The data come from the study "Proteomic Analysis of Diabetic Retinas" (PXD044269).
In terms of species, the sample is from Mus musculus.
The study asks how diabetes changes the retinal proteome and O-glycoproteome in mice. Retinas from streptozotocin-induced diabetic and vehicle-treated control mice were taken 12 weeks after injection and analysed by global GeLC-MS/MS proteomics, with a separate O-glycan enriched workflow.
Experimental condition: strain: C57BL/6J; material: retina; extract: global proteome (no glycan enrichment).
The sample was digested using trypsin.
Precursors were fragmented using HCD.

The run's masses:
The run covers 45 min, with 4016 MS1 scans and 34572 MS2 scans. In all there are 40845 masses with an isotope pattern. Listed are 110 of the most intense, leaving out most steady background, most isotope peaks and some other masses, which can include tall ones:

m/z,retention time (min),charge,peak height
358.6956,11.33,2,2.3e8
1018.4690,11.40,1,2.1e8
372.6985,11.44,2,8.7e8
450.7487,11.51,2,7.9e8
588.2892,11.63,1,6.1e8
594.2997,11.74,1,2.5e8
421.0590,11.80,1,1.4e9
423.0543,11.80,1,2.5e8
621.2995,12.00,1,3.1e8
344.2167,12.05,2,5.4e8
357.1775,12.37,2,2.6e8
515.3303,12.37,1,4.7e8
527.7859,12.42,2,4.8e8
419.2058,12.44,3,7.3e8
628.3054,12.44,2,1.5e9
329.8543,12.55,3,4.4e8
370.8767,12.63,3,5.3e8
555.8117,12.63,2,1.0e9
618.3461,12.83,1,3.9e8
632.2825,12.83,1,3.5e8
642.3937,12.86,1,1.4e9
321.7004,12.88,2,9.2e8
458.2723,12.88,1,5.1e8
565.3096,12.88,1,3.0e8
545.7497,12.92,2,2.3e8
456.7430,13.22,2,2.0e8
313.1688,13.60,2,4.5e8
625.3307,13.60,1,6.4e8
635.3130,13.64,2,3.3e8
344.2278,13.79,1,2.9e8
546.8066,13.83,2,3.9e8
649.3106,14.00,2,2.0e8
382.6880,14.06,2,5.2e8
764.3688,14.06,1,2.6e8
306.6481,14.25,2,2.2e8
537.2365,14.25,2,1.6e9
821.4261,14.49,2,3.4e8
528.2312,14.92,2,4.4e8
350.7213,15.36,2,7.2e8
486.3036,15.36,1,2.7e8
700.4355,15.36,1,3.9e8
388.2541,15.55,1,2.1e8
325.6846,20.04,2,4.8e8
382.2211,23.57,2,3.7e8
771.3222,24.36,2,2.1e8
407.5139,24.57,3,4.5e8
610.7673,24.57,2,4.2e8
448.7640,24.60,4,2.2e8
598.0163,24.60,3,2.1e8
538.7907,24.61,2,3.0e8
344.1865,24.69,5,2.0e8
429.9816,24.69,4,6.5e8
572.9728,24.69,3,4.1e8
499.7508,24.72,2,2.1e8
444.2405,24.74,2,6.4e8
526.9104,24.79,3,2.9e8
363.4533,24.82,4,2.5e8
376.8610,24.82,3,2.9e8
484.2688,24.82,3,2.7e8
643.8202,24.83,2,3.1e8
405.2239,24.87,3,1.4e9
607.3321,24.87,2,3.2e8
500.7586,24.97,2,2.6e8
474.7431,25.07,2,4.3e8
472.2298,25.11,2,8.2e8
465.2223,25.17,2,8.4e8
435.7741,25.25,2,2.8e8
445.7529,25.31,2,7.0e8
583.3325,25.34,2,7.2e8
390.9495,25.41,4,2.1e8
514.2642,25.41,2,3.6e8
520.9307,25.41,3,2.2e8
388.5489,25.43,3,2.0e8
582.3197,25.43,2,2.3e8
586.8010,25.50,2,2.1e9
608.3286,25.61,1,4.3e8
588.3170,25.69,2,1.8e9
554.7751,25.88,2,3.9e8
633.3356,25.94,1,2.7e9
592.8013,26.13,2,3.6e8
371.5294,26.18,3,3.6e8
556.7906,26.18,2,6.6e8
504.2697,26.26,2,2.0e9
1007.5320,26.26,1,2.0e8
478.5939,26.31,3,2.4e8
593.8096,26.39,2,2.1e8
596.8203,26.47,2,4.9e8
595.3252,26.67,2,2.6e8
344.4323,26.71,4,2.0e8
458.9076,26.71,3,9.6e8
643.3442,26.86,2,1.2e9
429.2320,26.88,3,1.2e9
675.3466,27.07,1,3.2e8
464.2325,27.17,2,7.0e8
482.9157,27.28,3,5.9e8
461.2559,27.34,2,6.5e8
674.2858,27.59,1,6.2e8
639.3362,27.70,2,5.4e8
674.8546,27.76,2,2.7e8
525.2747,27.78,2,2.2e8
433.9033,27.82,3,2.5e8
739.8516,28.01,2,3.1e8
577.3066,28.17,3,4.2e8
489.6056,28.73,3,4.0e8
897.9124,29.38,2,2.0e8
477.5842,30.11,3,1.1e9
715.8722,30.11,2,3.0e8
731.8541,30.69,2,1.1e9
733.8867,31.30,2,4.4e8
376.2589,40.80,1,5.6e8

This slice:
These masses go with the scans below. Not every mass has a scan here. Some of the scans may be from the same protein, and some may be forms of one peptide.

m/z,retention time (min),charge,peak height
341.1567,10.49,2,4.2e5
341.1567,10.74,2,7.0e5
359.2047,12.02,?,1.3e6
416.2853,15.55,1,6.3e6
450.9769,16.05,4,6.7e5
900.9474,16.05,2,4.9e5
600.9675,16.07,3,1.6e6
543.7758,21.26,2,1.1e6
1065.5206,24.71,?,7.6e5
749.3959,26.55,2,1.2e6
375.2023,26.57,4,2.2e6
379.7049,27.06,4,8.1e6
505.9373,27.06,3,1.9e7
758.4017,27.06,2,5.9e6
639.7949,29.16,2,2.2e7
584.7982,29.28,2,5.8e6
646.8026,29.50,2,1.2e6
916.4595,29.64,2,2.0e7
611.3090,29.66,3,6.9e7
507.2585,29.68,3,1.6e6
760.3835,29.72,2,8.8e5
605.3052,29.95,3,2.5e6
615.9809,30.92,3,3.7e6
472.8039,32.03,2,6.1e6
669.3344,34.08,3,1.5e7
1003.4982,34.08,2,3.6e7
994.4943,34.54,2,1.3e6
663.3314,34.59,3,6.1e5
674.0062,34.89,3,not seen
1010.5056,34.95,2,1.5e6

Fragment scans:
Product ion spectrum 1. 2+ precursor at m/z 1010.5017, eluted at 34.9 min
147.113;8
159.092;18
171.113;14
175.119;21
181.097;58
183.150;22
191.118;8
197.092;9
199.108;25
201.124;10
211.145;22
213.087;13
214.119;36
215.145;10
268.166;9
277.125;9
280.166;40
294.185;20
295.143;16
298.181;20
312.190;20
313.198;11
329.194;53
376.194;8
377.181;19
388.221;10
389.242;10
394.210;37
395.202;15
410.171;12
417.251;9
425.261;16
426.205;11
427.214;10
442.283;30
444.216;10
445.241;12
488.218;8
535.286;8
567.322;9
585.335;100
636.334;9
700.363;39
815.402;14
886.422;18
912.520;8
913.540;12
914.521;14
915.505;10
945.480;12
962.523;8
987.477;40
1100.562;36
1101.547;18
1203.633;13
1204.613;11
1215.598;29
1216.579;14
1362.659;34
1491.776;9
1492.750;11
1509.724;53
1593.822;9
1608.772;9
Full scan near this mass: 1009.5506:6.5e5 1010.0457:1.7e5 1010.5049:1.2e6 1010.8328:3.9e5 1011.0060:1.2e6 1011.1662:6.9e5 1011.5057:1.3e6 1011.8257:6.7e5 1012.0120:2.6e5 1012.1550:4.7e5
Best match: VNPTVFFDITADDE[+14.0157]PLGR
Match confidence: 90%
Source protein: Peptidyl-prolyl cis-trans isomerase A (Ppia, P17742)
Matched peaks: 585.335: y5, 181.097: internal PT-H2O, 1509.724: y13, 987.477: y9, 700.363: y6, 394.210: b4-H2O, 1100.562: y10, 214.119: b2, 1362.659: y12, 442.283: y4, 1215.598: y11, 199.108: internal PT, 211.145: internal PL, 183.150: internal PL-CO, 175.119: y1, 886.422: y8, 295.143: internal FF, 171.113: internal LG, 815.402: y7, 410.171: internal FFD, 201.124: internal TV, 1608.772: y14, 567.322: y5-H2O, 197.092: b2-NH3, 268.166: internal PLG

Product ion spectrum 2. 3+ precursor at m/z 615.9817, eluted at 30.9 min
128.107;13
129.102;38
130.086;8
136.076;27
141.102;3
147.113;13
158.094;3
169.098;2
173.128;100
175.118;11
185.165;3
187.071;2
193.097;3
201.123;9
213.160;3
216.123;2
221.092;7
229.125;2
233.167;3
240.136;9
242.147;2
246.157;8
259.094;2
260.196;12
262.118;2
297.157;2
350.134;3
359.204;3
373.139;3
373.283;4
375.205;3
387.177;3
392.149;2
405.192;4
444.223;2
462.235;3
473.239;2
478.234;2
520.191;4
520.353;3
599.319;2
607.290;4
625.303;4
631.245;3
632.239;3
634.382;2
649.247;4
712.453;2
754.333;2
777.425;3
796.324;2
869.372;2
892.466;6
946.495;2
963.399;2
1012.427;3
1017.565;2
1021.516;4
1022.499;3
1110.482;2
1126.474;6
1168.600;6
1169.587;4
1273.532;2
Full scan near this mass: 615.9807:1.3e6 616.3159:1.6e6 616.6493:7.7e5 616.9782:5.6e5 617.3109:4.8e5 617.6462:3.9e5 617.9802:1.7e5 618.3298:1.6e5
Best match: no confident match

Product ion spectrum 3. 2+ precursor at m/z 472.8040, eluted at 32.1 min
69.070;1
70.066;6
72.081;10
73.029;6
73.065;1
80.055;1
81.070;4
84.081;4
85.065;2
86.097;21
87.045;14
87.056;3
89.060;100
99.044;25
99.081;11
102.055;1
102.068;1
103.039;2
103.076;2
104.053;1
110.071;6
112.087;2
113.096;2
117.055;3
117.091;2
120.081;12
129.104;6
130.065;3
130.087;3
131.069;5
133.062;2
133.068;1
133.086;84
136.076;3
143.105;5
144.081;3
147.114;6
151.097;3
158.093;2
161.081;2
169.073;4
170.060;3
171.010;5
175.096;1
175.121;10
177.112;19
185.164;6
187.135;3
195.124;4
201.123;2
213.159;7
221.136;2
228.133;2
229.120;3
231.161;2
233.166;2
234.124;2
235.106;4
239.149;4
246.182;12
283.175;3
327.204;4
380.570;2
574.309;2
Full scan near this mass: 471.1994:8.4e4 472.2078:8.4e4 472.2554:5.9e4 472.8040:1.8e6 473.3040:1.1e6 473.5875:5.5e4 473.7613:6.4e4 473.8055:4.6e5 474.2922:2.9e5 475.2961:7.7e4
Best match: unidentified

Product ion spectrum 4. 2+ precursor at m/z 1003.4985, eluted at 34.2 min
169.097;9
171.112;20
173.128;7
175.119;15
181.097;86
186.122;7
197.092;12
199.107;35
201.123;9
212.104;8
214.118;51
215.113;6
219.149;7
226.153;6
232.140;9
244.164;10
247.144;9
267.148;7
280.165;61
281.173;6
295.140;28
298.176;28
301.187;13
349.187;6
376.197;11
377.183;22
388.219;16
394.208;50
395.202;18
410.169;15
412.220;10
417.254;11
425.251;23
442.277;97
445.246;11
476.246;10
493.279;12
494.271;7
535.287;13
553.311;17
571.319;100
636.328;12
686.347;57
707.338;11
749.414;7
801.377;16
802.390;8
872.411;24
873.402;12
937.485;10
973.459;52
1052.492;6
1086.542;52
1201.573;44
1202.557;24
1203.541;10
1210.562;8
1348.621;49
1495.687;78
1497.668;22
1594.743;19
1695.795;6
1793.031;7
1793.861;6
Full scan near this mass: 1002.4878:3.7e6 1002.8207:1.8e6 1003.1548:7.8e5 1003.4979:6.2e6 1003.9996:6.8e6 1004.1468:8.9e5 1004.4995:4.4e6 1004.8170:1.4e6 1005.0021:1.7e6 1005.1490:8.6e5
Against scan 1, this peptide measures about 14.01 Da lighter. Recurring here: scan 1's b2, y1 and y4. Moved by the same mass: that scan's y5 to 571.319, y6 to 686.347, y7 to 801.377, y8 to 872.411, y9 to 973.459.
Best match: VNPTVFFDITADDEPLGR
Match confidence: 99%
Source protein: Peptidyl-prolyl cis-trans isomerase A (Ppia, P17742)
Matched peaks: 571.319: y5, 442.277: y4, 181.097: internal PT-H2O, 280.165: internal PTV-H2O, 686.347: y6, 1086.542: y10, 973.459: y9, 214.118: b2, 394.208: b4-H2O, 1201.573: y11, 199.107: internal PT, 298.176: internal PTV, 872.411: y8, 425.251: y4-NH3, 171.112: internal LG, 553.311: y5-H2O, 801.377: y7, 410.169: internal FFD, 175.119: y1, 493.279: b5-H2O, 197.092: b2-NH3, 445.246: internal PTVF, 707.338: internal PTVFFD, 412.220: b4, 201.123: internal TV, 247.144: internal VF, 232.140: y2, 212.104: internal NP, 173.128: internal TV-CO, 219.149: internal VF-CO, 186.122: a2, 215.113: y2-NH3

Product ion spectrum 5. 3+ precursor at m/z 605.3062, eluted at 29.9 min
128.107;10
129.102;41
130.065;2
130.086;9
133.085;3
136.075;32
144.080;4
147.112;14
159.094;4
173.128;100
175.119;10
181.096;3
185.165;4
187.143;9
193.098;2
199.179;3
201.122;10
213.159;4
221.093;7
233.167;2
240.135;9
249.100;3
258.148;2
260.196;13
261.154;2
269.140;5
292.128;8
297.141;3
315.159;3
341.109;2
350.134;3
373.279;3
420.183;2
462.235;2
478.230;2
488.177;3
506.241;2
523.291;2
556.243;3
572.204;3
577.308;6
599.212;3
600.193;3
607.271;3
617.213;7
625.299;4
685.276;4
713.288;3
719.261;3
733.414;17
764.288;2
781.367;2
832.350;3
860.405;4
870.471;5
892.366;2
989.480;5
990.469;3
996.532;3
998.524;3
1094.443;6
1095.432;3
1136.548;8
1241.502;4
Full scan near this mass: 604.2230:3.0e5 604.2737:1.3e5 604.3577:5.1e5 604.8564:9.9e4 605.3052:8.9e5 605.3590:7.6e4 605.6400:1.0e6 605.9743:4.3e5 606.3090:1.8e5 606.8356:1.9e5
Best match: SIYGEKFED[-18.0106]ENFILK
Match confidence: 20%
Other possibilities: SIYGEKFE[-18.0106]DENFILK [10%]; SIYGEKFEDE[-18.0106]NFILK [10%]
The peaks do not settle the modification site.
Source protein: Peptidyl-prolyl cis-trans isomerase A (Ppia, P17742), if the peptide is right
Matched peaks (first sequence): 173.128: a2, 129.102: y1-H2O, 136.075: imm Y, 147.112: y1, 260.196: y2, 201.122: b2, 187.143: y3(2+), 130.086: y1-NH3, 1136.548: y9, 989.480: y8, 350.134: internal YGE, 373.279: y3, 488.177: internal D[-18.0106]ENF, 462.235: internal GEKF, 341.109: internal D[-18.0106]EN

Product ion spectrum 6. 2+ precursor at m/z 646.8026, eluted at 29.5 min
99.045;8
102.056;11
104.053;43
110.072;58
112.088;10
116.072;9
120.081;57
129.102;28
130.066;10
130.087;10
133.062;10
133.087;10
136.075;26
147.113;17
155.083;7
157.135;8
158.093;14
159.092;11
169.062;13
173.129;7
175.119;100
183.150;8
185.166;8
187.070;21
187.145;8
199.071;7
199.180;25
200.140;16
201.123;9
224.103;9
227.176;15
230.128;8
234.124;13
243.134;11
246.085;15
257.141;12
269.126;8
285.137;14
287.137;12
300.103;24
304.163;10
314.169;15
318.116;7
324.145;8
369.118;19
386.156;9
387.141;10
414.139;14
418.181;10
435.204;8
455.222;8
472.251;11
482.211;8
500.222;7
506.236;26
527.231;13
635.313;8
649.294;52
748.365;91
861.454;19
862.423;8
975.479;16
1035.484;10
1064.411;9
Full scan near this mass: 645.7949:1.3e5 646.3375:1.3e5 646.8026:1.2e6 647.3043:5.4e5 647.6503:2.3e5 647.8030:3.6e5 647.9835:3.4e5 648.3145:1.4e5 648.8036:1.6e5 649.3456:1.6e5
Best match: EGMNIVE[+14.0157]AMER
Match confidence: 90%
Source protein: Peptidyl-prolyl cis-trans isomerase A (Ppia, P17742)
Matched peaks: 175.119: y1, 748.365: y6, 649.294: y5, 104.053: imm M, 506.236: y4, 300.103: b3-H2O, 187.070: b2, 861.454: y7, 975.479: y8, 314.169: internal VE[+14.0157]A, 414.139: b4-H2O, 158.093: y1-NH3, 169.062: b2-H2O, 527.231: b5-H2O, 287.137: y2-NH3, 102.056: a1, 243.134: internal VE[+14.0157], 112.088: imm R-NH3, 304.163: y2, 418.181: y3-NH3, 435.204: y3, 318.116: b3

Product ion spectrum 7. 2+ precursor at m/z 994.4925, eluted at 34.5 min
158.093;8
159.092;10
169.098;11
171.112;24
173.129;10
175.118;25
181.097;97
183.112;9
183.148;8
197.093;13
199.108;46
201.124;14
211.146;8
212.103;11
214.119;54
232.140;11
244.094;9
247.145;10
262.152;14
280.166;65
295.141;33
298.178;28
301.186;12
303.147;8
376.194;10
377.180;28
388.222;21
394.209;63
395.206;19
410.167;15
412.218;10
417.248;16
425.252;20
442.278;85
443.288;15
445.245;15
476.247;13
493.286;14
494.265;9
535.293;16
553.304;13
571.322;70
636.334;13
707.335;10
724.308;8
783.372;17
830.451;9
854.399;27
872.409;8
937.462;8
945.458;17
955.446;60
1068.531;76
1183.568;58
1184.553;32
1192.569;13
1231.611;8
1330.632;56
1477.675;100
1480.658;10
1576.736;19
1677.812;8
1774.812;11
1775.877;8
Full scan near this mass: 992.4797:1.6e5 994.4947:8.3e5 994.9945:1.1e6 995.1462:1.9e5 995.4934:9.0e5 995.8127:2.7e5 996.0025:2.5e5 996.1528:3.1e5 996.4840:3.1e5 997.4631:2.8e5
Best match: not identified

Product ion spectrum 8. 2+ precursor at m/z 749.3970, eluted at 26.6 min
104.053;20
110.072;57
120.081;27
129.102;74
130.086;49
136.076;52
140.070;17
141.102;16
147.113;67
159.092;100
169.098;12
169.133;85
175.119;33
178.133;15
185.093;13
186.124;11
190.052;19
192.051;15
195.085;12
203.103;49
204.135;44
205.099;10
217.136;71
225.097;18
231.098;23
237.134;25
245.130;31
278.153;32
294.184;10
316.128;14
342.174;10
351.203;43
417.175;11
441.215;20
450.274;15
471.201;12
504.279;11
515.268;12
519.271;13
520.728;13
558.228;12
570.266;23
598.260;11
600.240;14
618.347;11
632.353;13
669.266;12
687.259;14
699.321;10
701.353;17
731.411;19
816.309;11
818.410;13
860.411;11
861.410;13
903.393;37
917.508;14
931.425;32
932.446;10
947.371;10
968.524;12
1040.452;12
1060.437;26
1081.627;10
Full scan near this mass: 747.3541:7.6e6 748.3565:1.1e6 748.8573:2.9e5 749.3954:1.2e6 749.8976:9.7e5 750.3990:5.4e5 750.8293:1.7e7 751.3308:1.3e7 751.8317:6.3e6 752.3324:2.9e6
Best match: TEWLD[-18.0106]GKHVVFGK
Match confidence: 80%
Source protein: Peptidyl-prolyl cis-trans isomerase A (Ppia, P17742), if the peptide is right
Matched peaks: 159.092: imm W, 129.102: y1-H2O, 147.113: y1, 110.072: imm H, 130.086: y1-NH3, 203.103: a2, 204.135: y2, 351.203: y3, 931.425: b8-H2O, 120.081: imm F, 231.098: b2, 450.274: y4, 968.524: y9, 417.175: b3, 186.124: y2-H2O, 1081.627: y10

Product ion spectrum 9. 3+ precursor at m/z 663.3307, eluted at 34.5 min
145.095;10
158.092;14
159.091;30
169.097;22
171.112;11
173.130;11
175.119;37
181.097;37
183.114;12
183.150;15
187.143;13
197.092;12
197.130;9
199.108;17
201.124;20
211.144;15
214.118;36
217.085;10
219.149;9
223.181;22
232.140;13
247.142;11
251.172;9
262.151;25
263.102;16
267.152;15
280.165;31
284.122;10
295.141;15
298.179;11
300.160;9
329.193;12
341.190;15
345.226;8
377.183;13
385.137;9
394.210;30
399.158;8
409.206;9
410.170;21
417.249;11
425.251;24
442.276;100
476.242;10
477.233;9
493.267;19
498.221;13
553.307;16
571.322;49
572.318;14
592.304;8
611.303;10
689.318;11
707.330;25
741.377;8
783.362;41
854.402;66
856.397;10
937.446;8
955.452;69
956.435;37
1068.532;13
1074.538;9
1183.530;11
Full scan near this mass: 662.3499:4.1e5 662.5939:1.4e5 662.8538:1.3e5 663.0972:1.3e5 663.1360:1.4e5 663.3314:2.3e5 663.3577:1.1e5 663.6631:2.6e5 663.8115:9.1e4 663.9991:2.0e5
Best match: VNPTVFFDITAD[-18.0106]DEPLGR
Match confidence: 40%
Other possibilities: VNPTVFFDITADD[-18.0106]EPLGR [40%]
The peaks do not settle the modification site.
Source protein: Peptidyl-prolyl cis-trans isomerase A (Ppia, P17742)
Matched peaks (first sequence): 442.276: y4, 955.452: y9, 854.402: y8, 571.322: y5, 783.362: y7, 181.097: internal PT-H2O, 175.119: y1, 214.118: b2, 280.165: internal PTV-H2O, 394.210: b4-H2O, 425.251: y4-NH3, 410.170: internal FFD, 201.124: internal TV, 199.108: internal PT, 553.307: y5-H2O, 263.102: internal FD, 211.144: internal PL, 183.150: internal PL-CO, 158.092: y1-NH3, 232.140: y2, 1068.532: y10, 197.092: b2-NH3, 183.114: internal TV-H2O, 247.142: internal VF, 171.112: internal LG, 173.130: internal TV-CO, 298.179: internal PTV, 385.137: internal TAD[-18.0106]D, 477.233: internal FDIT, 219.149: internal VF-CO, 345.226: y3, 937.446: y9-H2O

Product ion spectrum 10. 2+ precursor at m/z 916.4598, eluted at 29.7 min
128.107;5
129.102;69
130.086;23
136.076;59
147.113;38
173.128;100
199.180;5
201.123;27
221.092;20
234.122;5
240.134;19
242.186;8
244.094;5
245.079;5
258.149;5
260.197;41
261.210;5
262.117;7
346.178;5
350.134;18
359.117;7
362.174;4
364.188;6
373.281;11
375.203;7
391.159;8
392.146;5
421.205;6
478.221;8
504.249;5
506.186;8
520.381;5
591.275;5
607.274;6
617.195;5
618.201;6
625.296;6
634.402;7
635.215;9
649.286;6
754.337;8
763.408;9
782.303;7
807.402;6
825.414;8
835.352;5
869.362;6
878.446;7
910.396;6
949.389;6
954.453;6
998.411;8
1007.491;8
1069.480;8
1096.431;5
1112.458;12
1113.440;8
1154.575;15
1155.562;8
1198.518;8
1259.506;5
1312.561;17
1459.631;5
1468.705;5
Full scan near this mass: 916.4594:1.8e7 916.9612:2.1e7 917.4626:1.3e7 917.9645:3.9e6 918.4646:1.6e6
Best match: SIYGEKFEDENFILK
Match confidence: 99%
Source protein: Peptidyl-prolyl cis-trans isomerase A (Ppia, P17742)
Matched peaks: 173.128: a2, 129.102: y1-H2O, 136.076: imm Y, 260.197: y2, 147.113: y1, 201.123: b2, 130.086: y1-NH3, 221.092: internal YG, 350.134: internal YGE, 1312.561: b11, 1154.575: y9, 373.281: y3, 825.414: b7, 1069.480: b9, 1198.518: b10, 1007.491: y8, 506.186: internal DENF, 391.159: internal ENF, 242.186: y2-H2O, 375.203: internal NFI, 878.446: y7, 359.117: internal DEN, 262.117: internal NF, 634.402: y5, 954.453: b8, 807.402: b7-H2O, 364.188: b3, 421.205: b4, 1459.631: b12, 392.146: internal FED, 234.122: internal NF-CO, 244.094: internal EN, 346.178: b3-H2O, 1468.705: y12, 504.249: y8(2+)

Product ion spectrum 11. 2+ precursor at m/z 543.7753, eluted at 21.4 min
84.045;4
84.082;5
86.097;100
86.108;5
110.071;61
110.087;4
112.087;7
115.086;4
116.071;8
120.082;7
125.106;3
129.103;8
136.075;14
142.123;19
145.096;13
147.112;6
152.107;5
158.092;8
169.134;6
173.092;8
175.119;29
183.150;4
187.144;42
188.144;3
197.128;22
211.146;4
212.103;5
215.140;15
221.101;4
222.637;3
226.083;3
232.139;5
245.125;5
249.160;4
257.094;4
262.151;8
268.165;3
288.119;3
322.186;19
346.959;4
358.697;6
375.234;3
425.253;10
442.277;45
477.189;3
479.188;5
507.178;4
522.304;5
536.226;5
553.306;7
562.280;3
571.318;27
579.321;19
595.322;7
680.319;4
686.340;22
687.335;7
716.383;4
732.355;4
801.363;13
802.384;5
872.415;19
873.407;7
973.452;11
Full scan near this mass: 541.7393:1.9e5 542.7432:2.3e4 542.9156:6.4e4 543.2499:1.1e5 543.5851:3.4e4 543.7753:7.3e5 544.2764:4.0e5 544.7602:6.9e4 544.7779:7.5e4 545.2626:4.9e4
Against scan 4, the neutral mass is about 919.45 Da lighter. Shared peaks include scan 4's y1, y2, y4, y5, y6, y7, y8 and y9.
Best match: ITADDEPLGR
Match confidence: 99%
Source protein: Peptidyl-prolyl cis-trans isomerase A (Ppia, P17742)
Matched peaks: 86.097: imm L/I, 442.277: y4, 187.144: a2, 175.119: y1, 571.318: y5, 686.340: y6, 197.128: b2-H2O, 872.415: y8, 215.140: b2, 145.096: internal TA-CO, 801.363: y7, 973.452: y9, 425.253: y4-NH3, 158.092: y1-NH3, 173.092: internal TA, 112.087: imm R-NH3, 553.306: y5-H2O, 232.139: y2, 84.045: imm E-H2O, 268.165: b3-H2O, 288.119: internal TAD

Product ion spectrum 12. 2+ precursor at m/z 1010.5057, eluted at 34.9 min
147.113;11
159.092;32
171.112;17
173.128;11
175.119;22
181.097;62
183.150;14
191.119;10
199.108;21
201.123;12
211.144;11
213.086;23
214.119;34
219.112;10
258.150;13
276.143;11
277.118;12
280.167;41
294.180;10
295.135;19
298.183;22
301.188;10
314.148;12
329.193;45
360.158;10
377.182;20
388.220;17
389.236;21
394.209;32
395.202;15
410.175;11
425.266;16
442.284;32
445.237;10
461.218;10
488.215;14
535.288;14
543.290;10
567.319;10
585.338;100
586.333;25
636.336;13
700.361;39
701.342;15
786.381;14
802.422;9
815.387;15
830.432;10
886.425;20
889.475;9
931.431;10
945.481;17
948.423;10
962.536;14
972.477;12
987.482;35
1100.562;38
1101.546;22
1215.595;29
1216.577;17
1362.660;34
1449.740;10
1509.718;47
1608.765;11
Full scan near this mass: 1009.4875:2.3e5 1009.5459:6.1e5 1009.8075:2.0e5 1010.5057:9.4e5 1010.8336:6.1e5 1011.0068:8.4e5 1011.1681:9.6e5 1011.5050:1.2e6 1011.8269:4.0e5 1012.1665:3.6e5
The same precursor as scan 1 and at about the same time. Recurring here: scan 1's y7, y8, y9, y10, y11, y12, y13 and y14.
Best match: VNPTVFFDITADDE[+14.0157]PLGR
Match confidence: 90%
Source protein: Peptidyl-prolyl cis-trans isomerase A (Ppia, P17742)
Matched peaks: 585.338: y5, 1509.718: y13, 700.361: y6, 1100.562: y10, 987.482: y9, 1362.660: y12, 214.119: b2, 394.209: b4-H2O, 442.284: y4, 1215.595: y11, 175.119: y1, 886.425: y8, 815.387: y7, 1608.765: y14, 410.175: internal FFD, 567.319: y5-H2O

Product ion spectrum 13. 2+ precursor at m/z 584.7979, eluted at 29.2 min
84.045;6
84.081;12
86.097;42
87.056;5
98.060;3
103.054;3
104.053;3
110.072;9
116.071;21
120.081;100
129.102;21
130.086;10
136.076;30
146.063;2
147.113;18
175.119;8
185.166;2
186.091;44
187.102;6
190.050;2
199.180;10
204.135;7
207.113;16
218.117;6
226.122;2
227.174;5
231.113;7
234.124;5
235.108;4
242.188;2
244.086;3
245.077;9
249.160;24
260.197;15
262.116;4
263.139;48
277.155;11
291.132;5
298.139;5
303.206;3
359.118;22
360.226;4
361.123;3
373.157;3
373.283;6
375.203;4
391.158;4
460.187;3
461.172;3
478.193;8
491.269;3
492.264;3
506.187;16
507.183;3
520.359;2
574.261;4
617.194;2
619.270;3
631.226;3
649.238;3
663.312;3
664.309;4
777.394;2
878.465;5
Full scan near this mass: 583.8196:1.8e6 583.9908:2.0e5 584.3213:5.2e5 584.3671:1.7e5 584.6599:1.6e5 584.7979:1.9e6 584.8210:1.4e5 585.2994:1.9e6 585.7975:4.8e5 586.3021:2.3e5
Compared with scan 10, this peptide measures about 663.32 Da lighter. Shared peaks include that scan's y1, y2, y3 and y7. Shifted by that mass: scan 10's b8 to 291.132 (b2 here), b11 to 649.238 (b5 here).
Best match: FE[+14.0157]DENFILK
Match confidence: 65%
Source protein: Peptidyl-prolyl cis-trans isomerase A (Ppia, P17742), if the peptide is right
Matched peaks: 120.081: imm F, 263.139: a2, 86.097: imm L/I, 359.118: internal DEN, 129.102: y1-H2O, 147.113: y1, 506.187: internal DENF, 260.197: y2, 84.081: imm K-NH3, 130.086: y1-NH3, 84.045: imm E-H2O, 373.283: y3, 291.132: b2, 87.056: imm N, 878.465: y7, 375.203: internal NFI, 391.158: internal ENF, 649.238: b5, 631.226: b5-H2O, 520.359: y4, 242.188: y2-H2O

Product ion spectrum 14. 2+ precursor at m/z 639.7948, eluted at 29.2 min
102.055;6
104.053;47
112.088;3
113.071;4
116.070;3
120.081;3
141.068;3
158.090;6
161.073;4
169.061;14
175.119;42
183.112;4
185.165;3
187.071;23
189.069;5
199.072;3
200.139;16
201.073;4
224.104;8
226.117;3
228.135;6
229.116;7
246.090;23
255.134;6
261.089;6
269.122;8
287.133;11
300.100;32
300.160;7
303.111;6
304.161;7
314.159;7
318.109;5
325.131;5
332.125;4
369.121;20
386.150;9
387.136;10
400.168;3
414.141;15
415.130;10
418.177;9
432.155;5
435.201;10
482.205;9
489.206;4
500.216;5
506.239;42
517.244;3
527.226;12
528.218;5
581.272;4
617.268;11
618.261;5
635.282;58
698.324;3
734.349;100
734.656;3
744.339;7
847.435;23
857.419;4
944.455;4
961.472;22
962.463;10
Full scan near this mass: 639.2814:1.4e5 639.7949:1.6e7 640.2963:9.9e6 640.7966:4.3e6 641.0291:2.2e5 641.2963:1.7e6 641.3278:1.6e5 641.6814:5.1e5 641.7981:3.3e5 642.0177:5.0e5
Against scan 6, this peptide measures about 14.02 Da lighter. Shared peaks include scan 6's b2, b3, y1, y2, y3 and y4. Shifted by that mass: scan 6's y5 to 635.282, y6 to 734.349, y7 to 847.435, y8 to 961.472.
Best match: EGMNIVEAMER
Match confidence: 99%
Source protein: Peptidyl-prolyl cis-trans isomerase A (Ppia, P17742)
Matched peaks: 734.349: y6, 635.282: y5, 104.053: imm M, 175.119: y1, 506.239: y4, 300.100: b3-H2O, 847.435: y7, 187.071: b2, 246.090: internal MN, 961.472: y8, 200.139: internal NI-CO, 414.141: b4-H2O, 169.061: b2-H2O, 527.226: b5-H2O, 287.133: y2-NH3, 617.268: y5-H2O, 435.201: y3, 415.130: b4-NH3, 418.177: y3-NH3, 229.116: internal VE, 304.161: y2, 228.135: internal NI, 158.090: y1-NH3, 261.089: internal ME, 303.111: internal GMN, 102.055: a1, 432.155: b4, 318.109: b3, 189.069: internal GM, 332.125: internal EAM, 161.073: internal GM-CO, 944.455: y8-NH3, 112.088: imm R-NH3

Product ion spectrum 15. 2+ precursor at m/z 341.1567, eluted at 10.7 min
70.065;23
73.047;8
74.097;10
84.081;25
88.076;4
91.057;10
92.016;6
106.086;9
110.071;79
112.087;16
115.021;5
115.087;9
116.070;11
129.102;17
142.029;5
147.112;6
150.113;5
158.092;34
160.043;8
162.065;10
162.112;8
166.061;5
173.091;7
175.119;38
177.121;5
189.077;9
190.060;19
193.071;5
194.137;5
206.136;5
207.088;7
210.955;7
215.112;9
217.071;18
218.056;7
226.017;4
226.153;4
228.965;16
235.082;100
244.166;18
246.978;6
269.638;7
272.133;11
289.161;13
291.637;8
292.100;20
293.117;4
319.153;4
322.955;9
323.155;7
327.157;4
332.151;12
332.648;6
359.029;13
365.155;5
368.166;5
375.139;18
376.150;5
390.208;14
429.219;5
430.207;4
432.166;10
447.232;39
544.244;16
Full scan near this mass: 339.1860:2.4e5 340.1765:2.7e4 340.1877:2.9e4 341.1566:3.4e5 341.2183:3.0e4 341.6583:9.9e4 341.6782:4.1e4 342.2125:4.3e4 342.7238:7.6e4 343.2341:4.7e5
Best match: HN[-17.0265]GTGGR
Match confidence: 75%
Source protein: Peptidyl-prolyl cis-trans isomerase A (Ppia, P17742) (or a close relative), if the peptide is right
Matched peaks: 235.082: b2, 110.071: imm H, 447.232: y5, 175.119: y1, 158.092: y1-NH3, 292.100: b3, 375.139: b4-H2O, 217.071: b2-H2O, 544.244: y6, 112.087: imm R-NH3, 390.208: y4, 289.161: y3, 332.151: p-H2O(2+), 272.133: y3-NH3, 432.166: b5-H2O, 215.112: y2-NH3, 207.088: a2, 218.056: b2-NH3, 429.219: y5-H2O, 430.207: y5-NH3

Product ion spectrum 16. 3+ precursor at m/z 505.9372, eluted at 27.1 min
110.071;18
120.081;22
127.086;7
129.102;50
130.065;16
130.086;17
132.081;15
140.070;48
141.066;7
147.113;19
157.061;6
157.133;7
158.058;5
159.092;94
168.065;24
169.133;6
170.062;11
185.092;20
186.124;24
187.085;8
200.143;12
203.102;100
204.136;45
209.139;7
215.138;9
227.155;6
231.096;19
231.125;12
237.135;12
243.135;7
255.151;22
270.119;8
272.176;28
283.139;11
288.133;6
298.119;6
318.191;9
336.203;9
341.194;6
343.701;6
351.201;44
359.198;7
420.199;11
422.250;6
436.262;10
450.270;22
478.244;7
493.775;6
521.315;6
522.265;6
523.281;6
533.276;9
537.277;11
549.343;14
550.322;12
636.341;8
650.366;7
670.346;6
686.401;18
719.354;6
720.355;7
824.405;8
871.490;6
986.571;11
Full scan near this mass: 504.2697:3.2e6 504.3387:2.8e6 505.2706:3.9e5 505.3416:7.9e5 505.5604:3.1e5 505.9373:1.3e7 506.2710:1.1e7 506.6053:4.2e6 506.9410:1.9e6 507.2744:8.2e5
Best match: TEWLDGKHVVFGK
Match confidence: 99%
Source protein: Peptidyl-prolyl cis-trans isomerase A (Ppia, P17742)
Matched peaks: 203.102: a2, 159.092: imm W, 129.102: y1-H2O, 204.136: y2, 351.201: y3, 186.124: y2-H2O, 450.270: y4, 120.081: imm F, 231.096: b2, 147.113: y1, 110.071: imm H, 686.401: y6, 130.086: y1-NH3, 549.343: y5, 237.135: internal HV, 550.322: y10(2+), 436.262: y8(2+), 336.203: internal HVV, 209.139: internal HV-CO, 493.775: y9(2+), 422.250: internal GKHV, 343.701: y6(2+)

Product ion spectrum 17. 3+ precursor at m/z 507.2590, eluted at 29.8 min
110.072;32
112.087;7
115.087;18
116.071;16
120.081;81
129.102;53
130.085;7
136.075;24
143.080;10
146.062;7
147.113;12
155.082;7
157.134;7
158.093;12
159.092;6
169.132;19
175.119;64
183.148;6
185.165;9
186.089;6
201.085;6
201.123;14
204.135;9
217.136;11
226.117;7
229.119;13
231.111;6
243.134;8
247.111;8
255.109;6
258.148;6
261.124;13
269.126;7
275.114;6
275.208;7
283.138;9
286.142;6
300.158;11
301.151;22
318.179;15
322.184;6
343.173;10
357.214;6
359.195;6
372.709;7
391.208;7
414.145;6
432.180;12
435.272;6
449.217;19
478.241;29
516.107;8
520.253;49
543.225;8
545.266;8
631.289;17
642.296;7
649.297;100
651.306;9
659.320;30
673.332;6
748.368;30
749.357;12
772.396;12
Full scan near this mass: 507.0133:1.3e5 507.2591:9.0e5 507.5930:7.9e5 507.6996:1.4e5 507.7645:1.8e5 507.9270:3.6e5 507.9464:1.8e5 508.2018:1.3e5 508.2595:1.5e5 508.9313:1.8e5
Compared with scan 6, this peptide measures about 227.16 Da heavier. Recurring here: that scan's y1, y5 and y6.
Best match: VKEGMNIVEAME[+14.0157]R
Match confidence: 90%
Source protein: Peptidyl-prolyl cis-trans isomerase A (Ppia, P17742)
Matched peaks: 649.297: y5, 175.119: y1, 520.253: y4, 748.368: y6, 659.320: b6, 301.151: y2-NH3, 449.217: y3, 631.289: y5-H2O, 318.179: y2, 772.396: b7, 158.093: y1-NH3, 545.266: b5, 112.087: imm R-NH3, 642.296: b6-NH3, 673.332: b12(2+), 357.214: b3

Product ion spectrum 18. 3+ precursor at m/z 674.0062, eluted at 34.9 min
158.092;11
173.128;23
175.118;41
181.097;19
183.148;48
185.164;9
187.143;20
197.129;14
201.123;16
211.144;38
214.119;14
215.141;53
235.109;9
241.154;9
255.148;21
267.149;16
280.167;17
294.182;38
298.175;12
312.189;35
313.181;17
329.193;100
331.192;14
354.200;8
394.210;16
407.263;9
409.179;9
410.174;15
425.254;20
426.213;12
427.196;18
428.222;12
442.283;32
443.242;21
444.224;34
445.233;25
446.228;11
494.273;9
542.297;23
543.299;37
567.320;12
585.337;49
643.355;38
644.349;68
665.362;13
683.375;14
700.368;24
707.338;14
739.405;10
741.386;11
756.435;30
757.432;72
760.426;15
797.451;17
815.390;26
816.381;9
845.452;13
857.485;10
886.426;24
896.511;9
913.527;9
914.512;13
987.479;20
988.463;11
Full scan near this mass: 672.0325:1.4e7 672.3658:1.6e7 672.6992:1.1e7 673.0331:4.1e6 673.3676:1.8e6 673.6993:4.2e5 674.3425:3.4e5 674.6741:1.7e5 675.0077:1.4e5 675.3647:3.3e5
Best match: VNPTVFFDITADDE[+14.0157]PLGR
Match confidence: 40%
Source protein: Peptidyl-prolyl cis-trans isomerase A (Ppia, P17742), if the peptide is right
Matched peaks: 585.337: y5, 175.118: y1, 442.283: y4, 815.390: y7, 700.368: y6, 886.426: y8, 987.479: y9, 425.254: y4-NH3, 280.167: internal PTV-H2O, 394.210: b4-H2O, 410.174: internal FFD, 214.119: b2, 707.338: internal PTVFFD, 298.175: internal PTV, 567.320: y5-H2O, 158.092: y1-NH3

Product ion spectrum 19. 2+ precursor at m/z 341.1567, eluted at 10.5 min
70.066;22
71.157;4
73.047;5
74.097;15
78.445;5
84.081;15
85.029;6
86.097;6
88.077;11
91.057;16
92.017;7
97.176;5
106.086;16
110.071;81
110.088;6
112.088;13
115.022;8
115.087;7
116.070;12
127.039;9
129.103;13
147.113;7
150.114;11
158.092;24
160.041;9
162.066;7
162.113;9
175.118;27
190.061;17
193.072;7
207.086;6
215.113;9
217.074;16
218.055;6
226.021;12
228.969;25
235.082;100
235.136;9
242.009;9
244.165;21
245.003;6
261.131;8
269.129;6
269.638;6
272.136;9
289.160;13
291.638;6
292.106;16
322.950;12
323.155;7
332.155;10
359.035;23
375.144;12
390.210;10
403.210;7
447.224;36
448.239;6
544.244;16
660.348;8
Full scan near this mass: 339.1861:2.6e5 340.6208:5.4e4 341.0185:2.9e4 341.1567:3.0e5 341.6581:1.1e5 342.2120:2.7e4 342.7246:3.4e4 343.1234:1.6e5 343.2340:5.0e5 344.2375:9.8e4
Best match: HN[-17.0265]GTGGR
Match confidence: 75%
Source protein: Peptidyl-prolyl cis-trans isomerase A (Ppia, P17742) (or a close relative), if the peptide is right
Matched peaks: 235.082: b2, 110.071: imm H, 447.224: y5, 175.118: y1, 158.092: y1-NH3, 217.074: b2-H2O, 544.244: y6, 292.106: b3, 289.160: y3, 112.088: imm R-NH3, 375.144: b4-H2O, 390.210: y4, 332.155: p-H2O(2+), 272.136: y3-NH3, 215.113: y2-NH3, 207.086: a2, 218.055: b2-NH3

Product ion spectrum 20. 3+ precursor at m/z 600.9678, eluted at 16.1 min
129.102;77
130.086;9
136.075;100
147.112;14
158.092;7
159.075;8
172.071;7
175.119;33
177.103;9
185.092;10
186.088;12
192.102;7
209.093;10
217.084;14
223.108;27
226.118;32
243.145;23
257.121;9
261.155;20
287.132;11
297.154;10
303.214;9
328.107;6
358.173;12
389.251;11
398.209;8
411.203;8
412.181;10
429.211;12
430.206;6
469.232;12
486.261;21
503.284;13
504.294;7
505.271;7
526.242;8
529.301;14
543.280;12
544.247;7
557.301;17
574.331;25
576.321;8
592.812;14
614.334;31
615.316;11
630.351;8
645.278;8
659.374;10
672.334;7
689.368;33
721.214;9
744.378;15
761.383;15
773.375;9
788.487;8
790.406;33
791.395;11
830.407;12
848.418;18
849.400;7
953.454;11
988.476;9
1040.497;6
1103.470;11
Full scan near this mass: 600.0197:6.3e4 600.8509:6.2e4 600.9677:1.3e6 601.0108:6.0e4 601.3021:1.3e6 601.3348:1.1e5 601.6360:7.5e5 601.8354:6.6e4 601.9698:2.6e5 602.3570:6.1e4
Best match: KTGQAAGFSYTDANKNK
Match confidence: 99%
Source protein: Cytochrome c, somatic (Cycs, P62897)
Matched peaks: 136.075: imm Y, 129.102: y1-H2O, 689.368: y6, 790.406: y7, 614.334: b7, 574.331: y5, 243.145: y2-H2O, 486.261: b5, 261.155: y2, 848.418: b9, 557.301: b6, 744.378: b8-NH3, 761.383: b8, 147.112: y1, 503.284: y4, 358.173: internal TGQA, 469.232: b5-NH3, 429.211: internal DANK, 186.088: internal GQ, 830.407: b9-H2O, 953.454: y8, 389.251: y3, 287.132: internal TGQ, 130.086: y1-NH3, 773.375: y7-NH3, 257.121: internal GQA, 159.075: internal TG, 398.209: b4-NH3, 158.092: internal GQ-CO, 672.334: y6-NH3, 1040.497: y9

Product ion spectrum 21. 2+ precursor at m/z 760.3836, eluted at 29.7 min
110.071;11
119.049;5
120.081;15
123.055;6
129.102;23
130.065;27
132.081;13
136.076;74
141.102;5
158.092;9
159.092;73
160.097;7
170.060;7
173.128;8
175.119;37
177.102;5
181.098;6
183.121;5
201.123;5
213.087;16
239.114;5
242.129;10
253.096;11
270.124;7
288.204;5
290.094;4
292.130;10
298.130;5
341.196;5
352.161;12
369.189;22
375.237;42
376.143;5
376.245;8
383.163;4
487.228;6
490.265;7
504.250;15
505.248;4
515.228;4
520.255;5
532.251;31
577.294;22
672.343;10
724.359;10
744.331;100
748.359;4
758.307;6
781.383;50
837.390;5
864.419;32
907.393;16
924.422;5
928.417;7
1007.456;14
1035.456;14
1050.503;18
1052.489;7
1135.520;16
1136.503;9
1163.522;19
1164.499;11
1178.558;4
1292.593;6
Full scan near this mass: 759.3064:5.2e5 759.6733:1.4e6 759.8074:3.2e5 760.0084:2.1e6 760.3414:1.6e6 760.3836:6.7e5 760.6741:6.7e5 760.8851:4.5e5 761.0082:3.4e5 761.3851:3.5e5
Best match: VKEGMNIVEAME[+14.0157]R
Match confidence: 35%
Source protein: Peptidyl-prolyl cis-trans isomerase A (Ppia, P17742), if the peptide is right
Matched peaks: 175.119: y1, 158.092: y1-NH3, 1292.593: y11, 520.255: y4, 748.359: y6

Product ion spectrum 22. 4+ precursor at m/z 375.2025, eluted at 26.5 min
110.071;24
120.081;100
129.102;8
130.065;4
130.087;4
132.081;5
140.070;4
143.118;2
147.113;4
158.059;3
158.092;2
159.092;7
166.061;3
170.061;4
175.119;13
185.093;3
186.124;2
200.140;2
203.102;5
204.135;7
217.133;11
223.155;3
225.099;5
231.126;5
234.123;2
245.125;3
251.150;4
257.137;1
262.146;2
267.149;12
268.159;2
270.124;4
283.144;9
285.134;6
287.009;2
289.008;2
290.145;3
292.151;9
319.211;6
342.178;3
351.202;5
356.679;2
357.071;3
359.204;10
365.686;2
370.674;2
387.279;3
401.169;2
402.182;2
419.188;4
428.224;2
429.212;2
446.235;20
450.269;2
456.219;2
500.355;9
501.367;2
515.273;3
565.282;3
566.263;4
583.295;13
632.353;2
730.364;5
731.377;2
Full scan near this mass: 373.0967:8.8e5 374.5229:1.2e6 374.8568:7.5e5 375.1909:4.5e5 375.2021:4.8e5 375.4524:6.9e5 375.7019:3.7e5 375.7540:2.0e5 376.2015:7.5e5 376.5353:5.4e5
Best match: TEWLD[-18.0106]GKHVVFGK
Match confidence: 15%
Other possibilities: TE[-18.0106]WLDGKHVVFGK [10%]
The peaks do not settle the modification site.
Source protein: Peptidyl-prolyl cis-trans isomerase A (Ppia, P17742), if the peptide is right
Matched peaks (first sequence): 120.081: imm F, 110.071: imm H, 129.102: y1-H2O, 204.135: y2, 159.092: imm W, 351.202: y3, 203.102: a2, 147.113: y1, 130.087: y1-NH3, 565.282: b10-H2O(2+), 450.269: y4, 186.124: y2-H2O, 429.212: internal EWL

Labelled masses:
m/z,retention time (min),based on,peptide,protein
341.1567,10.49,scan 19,HN[-17.0265]GTGGR (uncertain),"Ppia (or a close relative), if the peptide is right"
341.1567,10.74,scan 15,HN[-17.0265]GTGGR (uncertain),"Ppia (or a close relative), if the peptide is right"
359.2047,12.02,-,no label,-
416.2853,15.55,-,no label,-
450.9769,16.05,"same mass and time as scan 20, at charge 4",KTGQAAGFSYTDANKNK,Cycs
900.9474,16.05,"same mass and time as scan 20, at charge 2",KTGQAAGFSYTDANKNK,Cycs
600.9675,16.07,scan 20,KTGQAAGFSYTDANKNK,Cycs
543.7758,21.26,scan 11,ITADDEPLGR,Ppia
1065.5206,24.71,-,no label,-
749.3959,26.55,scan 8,TEWLD[-18.0106]GKHVVFGK (uncertain),"Ppia, if the peptide is right"
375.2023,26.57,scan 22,TEWLD[-18.0106]GKHVVFGK (only a guess),"Ppia, if the peptide is right"
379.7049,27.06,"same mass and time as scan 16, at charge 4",TEWLDGKHVVFGK,Ppia
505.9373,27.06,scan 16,TEWLDGKHVVFGK,Ppia
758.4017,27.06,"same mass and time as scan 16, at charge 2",TEWLDGKHVVFGK,Ppia
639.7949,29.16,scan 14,EGMNIVEAMER,Ppia
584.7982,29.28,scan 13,FE[+14.0157]DENFILK (uncertain),"Ppia, if the peptide is right"
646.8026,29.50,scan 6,EGMNIVE[+14.0157]AMER,Ppia
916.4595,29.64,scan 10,SIYGEKFEDENFILK,Ppia
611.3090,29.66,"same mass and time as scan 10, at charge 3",SIYGEKFEDENFILK,Ppia
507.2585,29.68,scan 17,VKEGMNIVEAME[+14.0157]R,Ppia
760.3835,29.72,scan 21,VKEGMNIVEAME[+14.0157]R (only a guess),"Ppia, if the peptide is right"
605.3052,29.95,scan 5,SIYGEKFED[-18.0106]ENFILK (only a guess),"Ppia, if the peptide is right"
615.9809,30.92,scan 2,no label,-
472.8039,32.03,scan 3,no label,-
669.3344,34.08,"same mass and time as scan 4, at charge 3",VNPTVFFDITADDEPLGR,Ppia
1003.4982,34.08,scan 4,VNPTVFFDITADDEPLGR,Ppia
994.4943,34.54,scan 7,no label,-
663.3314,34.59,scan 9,VNPTVFFDITAD[-18.0106]DEPLGR (site uncertain),Ppia
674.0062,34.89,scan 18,VNPTVFFDITADDE[+14.0157]PLGR (only a guess),"Ppia, if the peptide is right"
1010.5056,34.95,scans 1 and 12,VNPTVFFDITADDE[+14.0157]PLGR,Ppia

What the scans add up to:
- Scans 1, 4, 6, 9, 10, 11, 12, 14, 16 and 17: 6 peptides of Peptidyl-prolyl cis-trans isomerase A (Ppia, P17742). These scans cover residues 2-19, 77-91 and 119-144 of its 164 residues. Scans 5, 8, 13, 15, 18, 19, 21 and 22 may belong here too.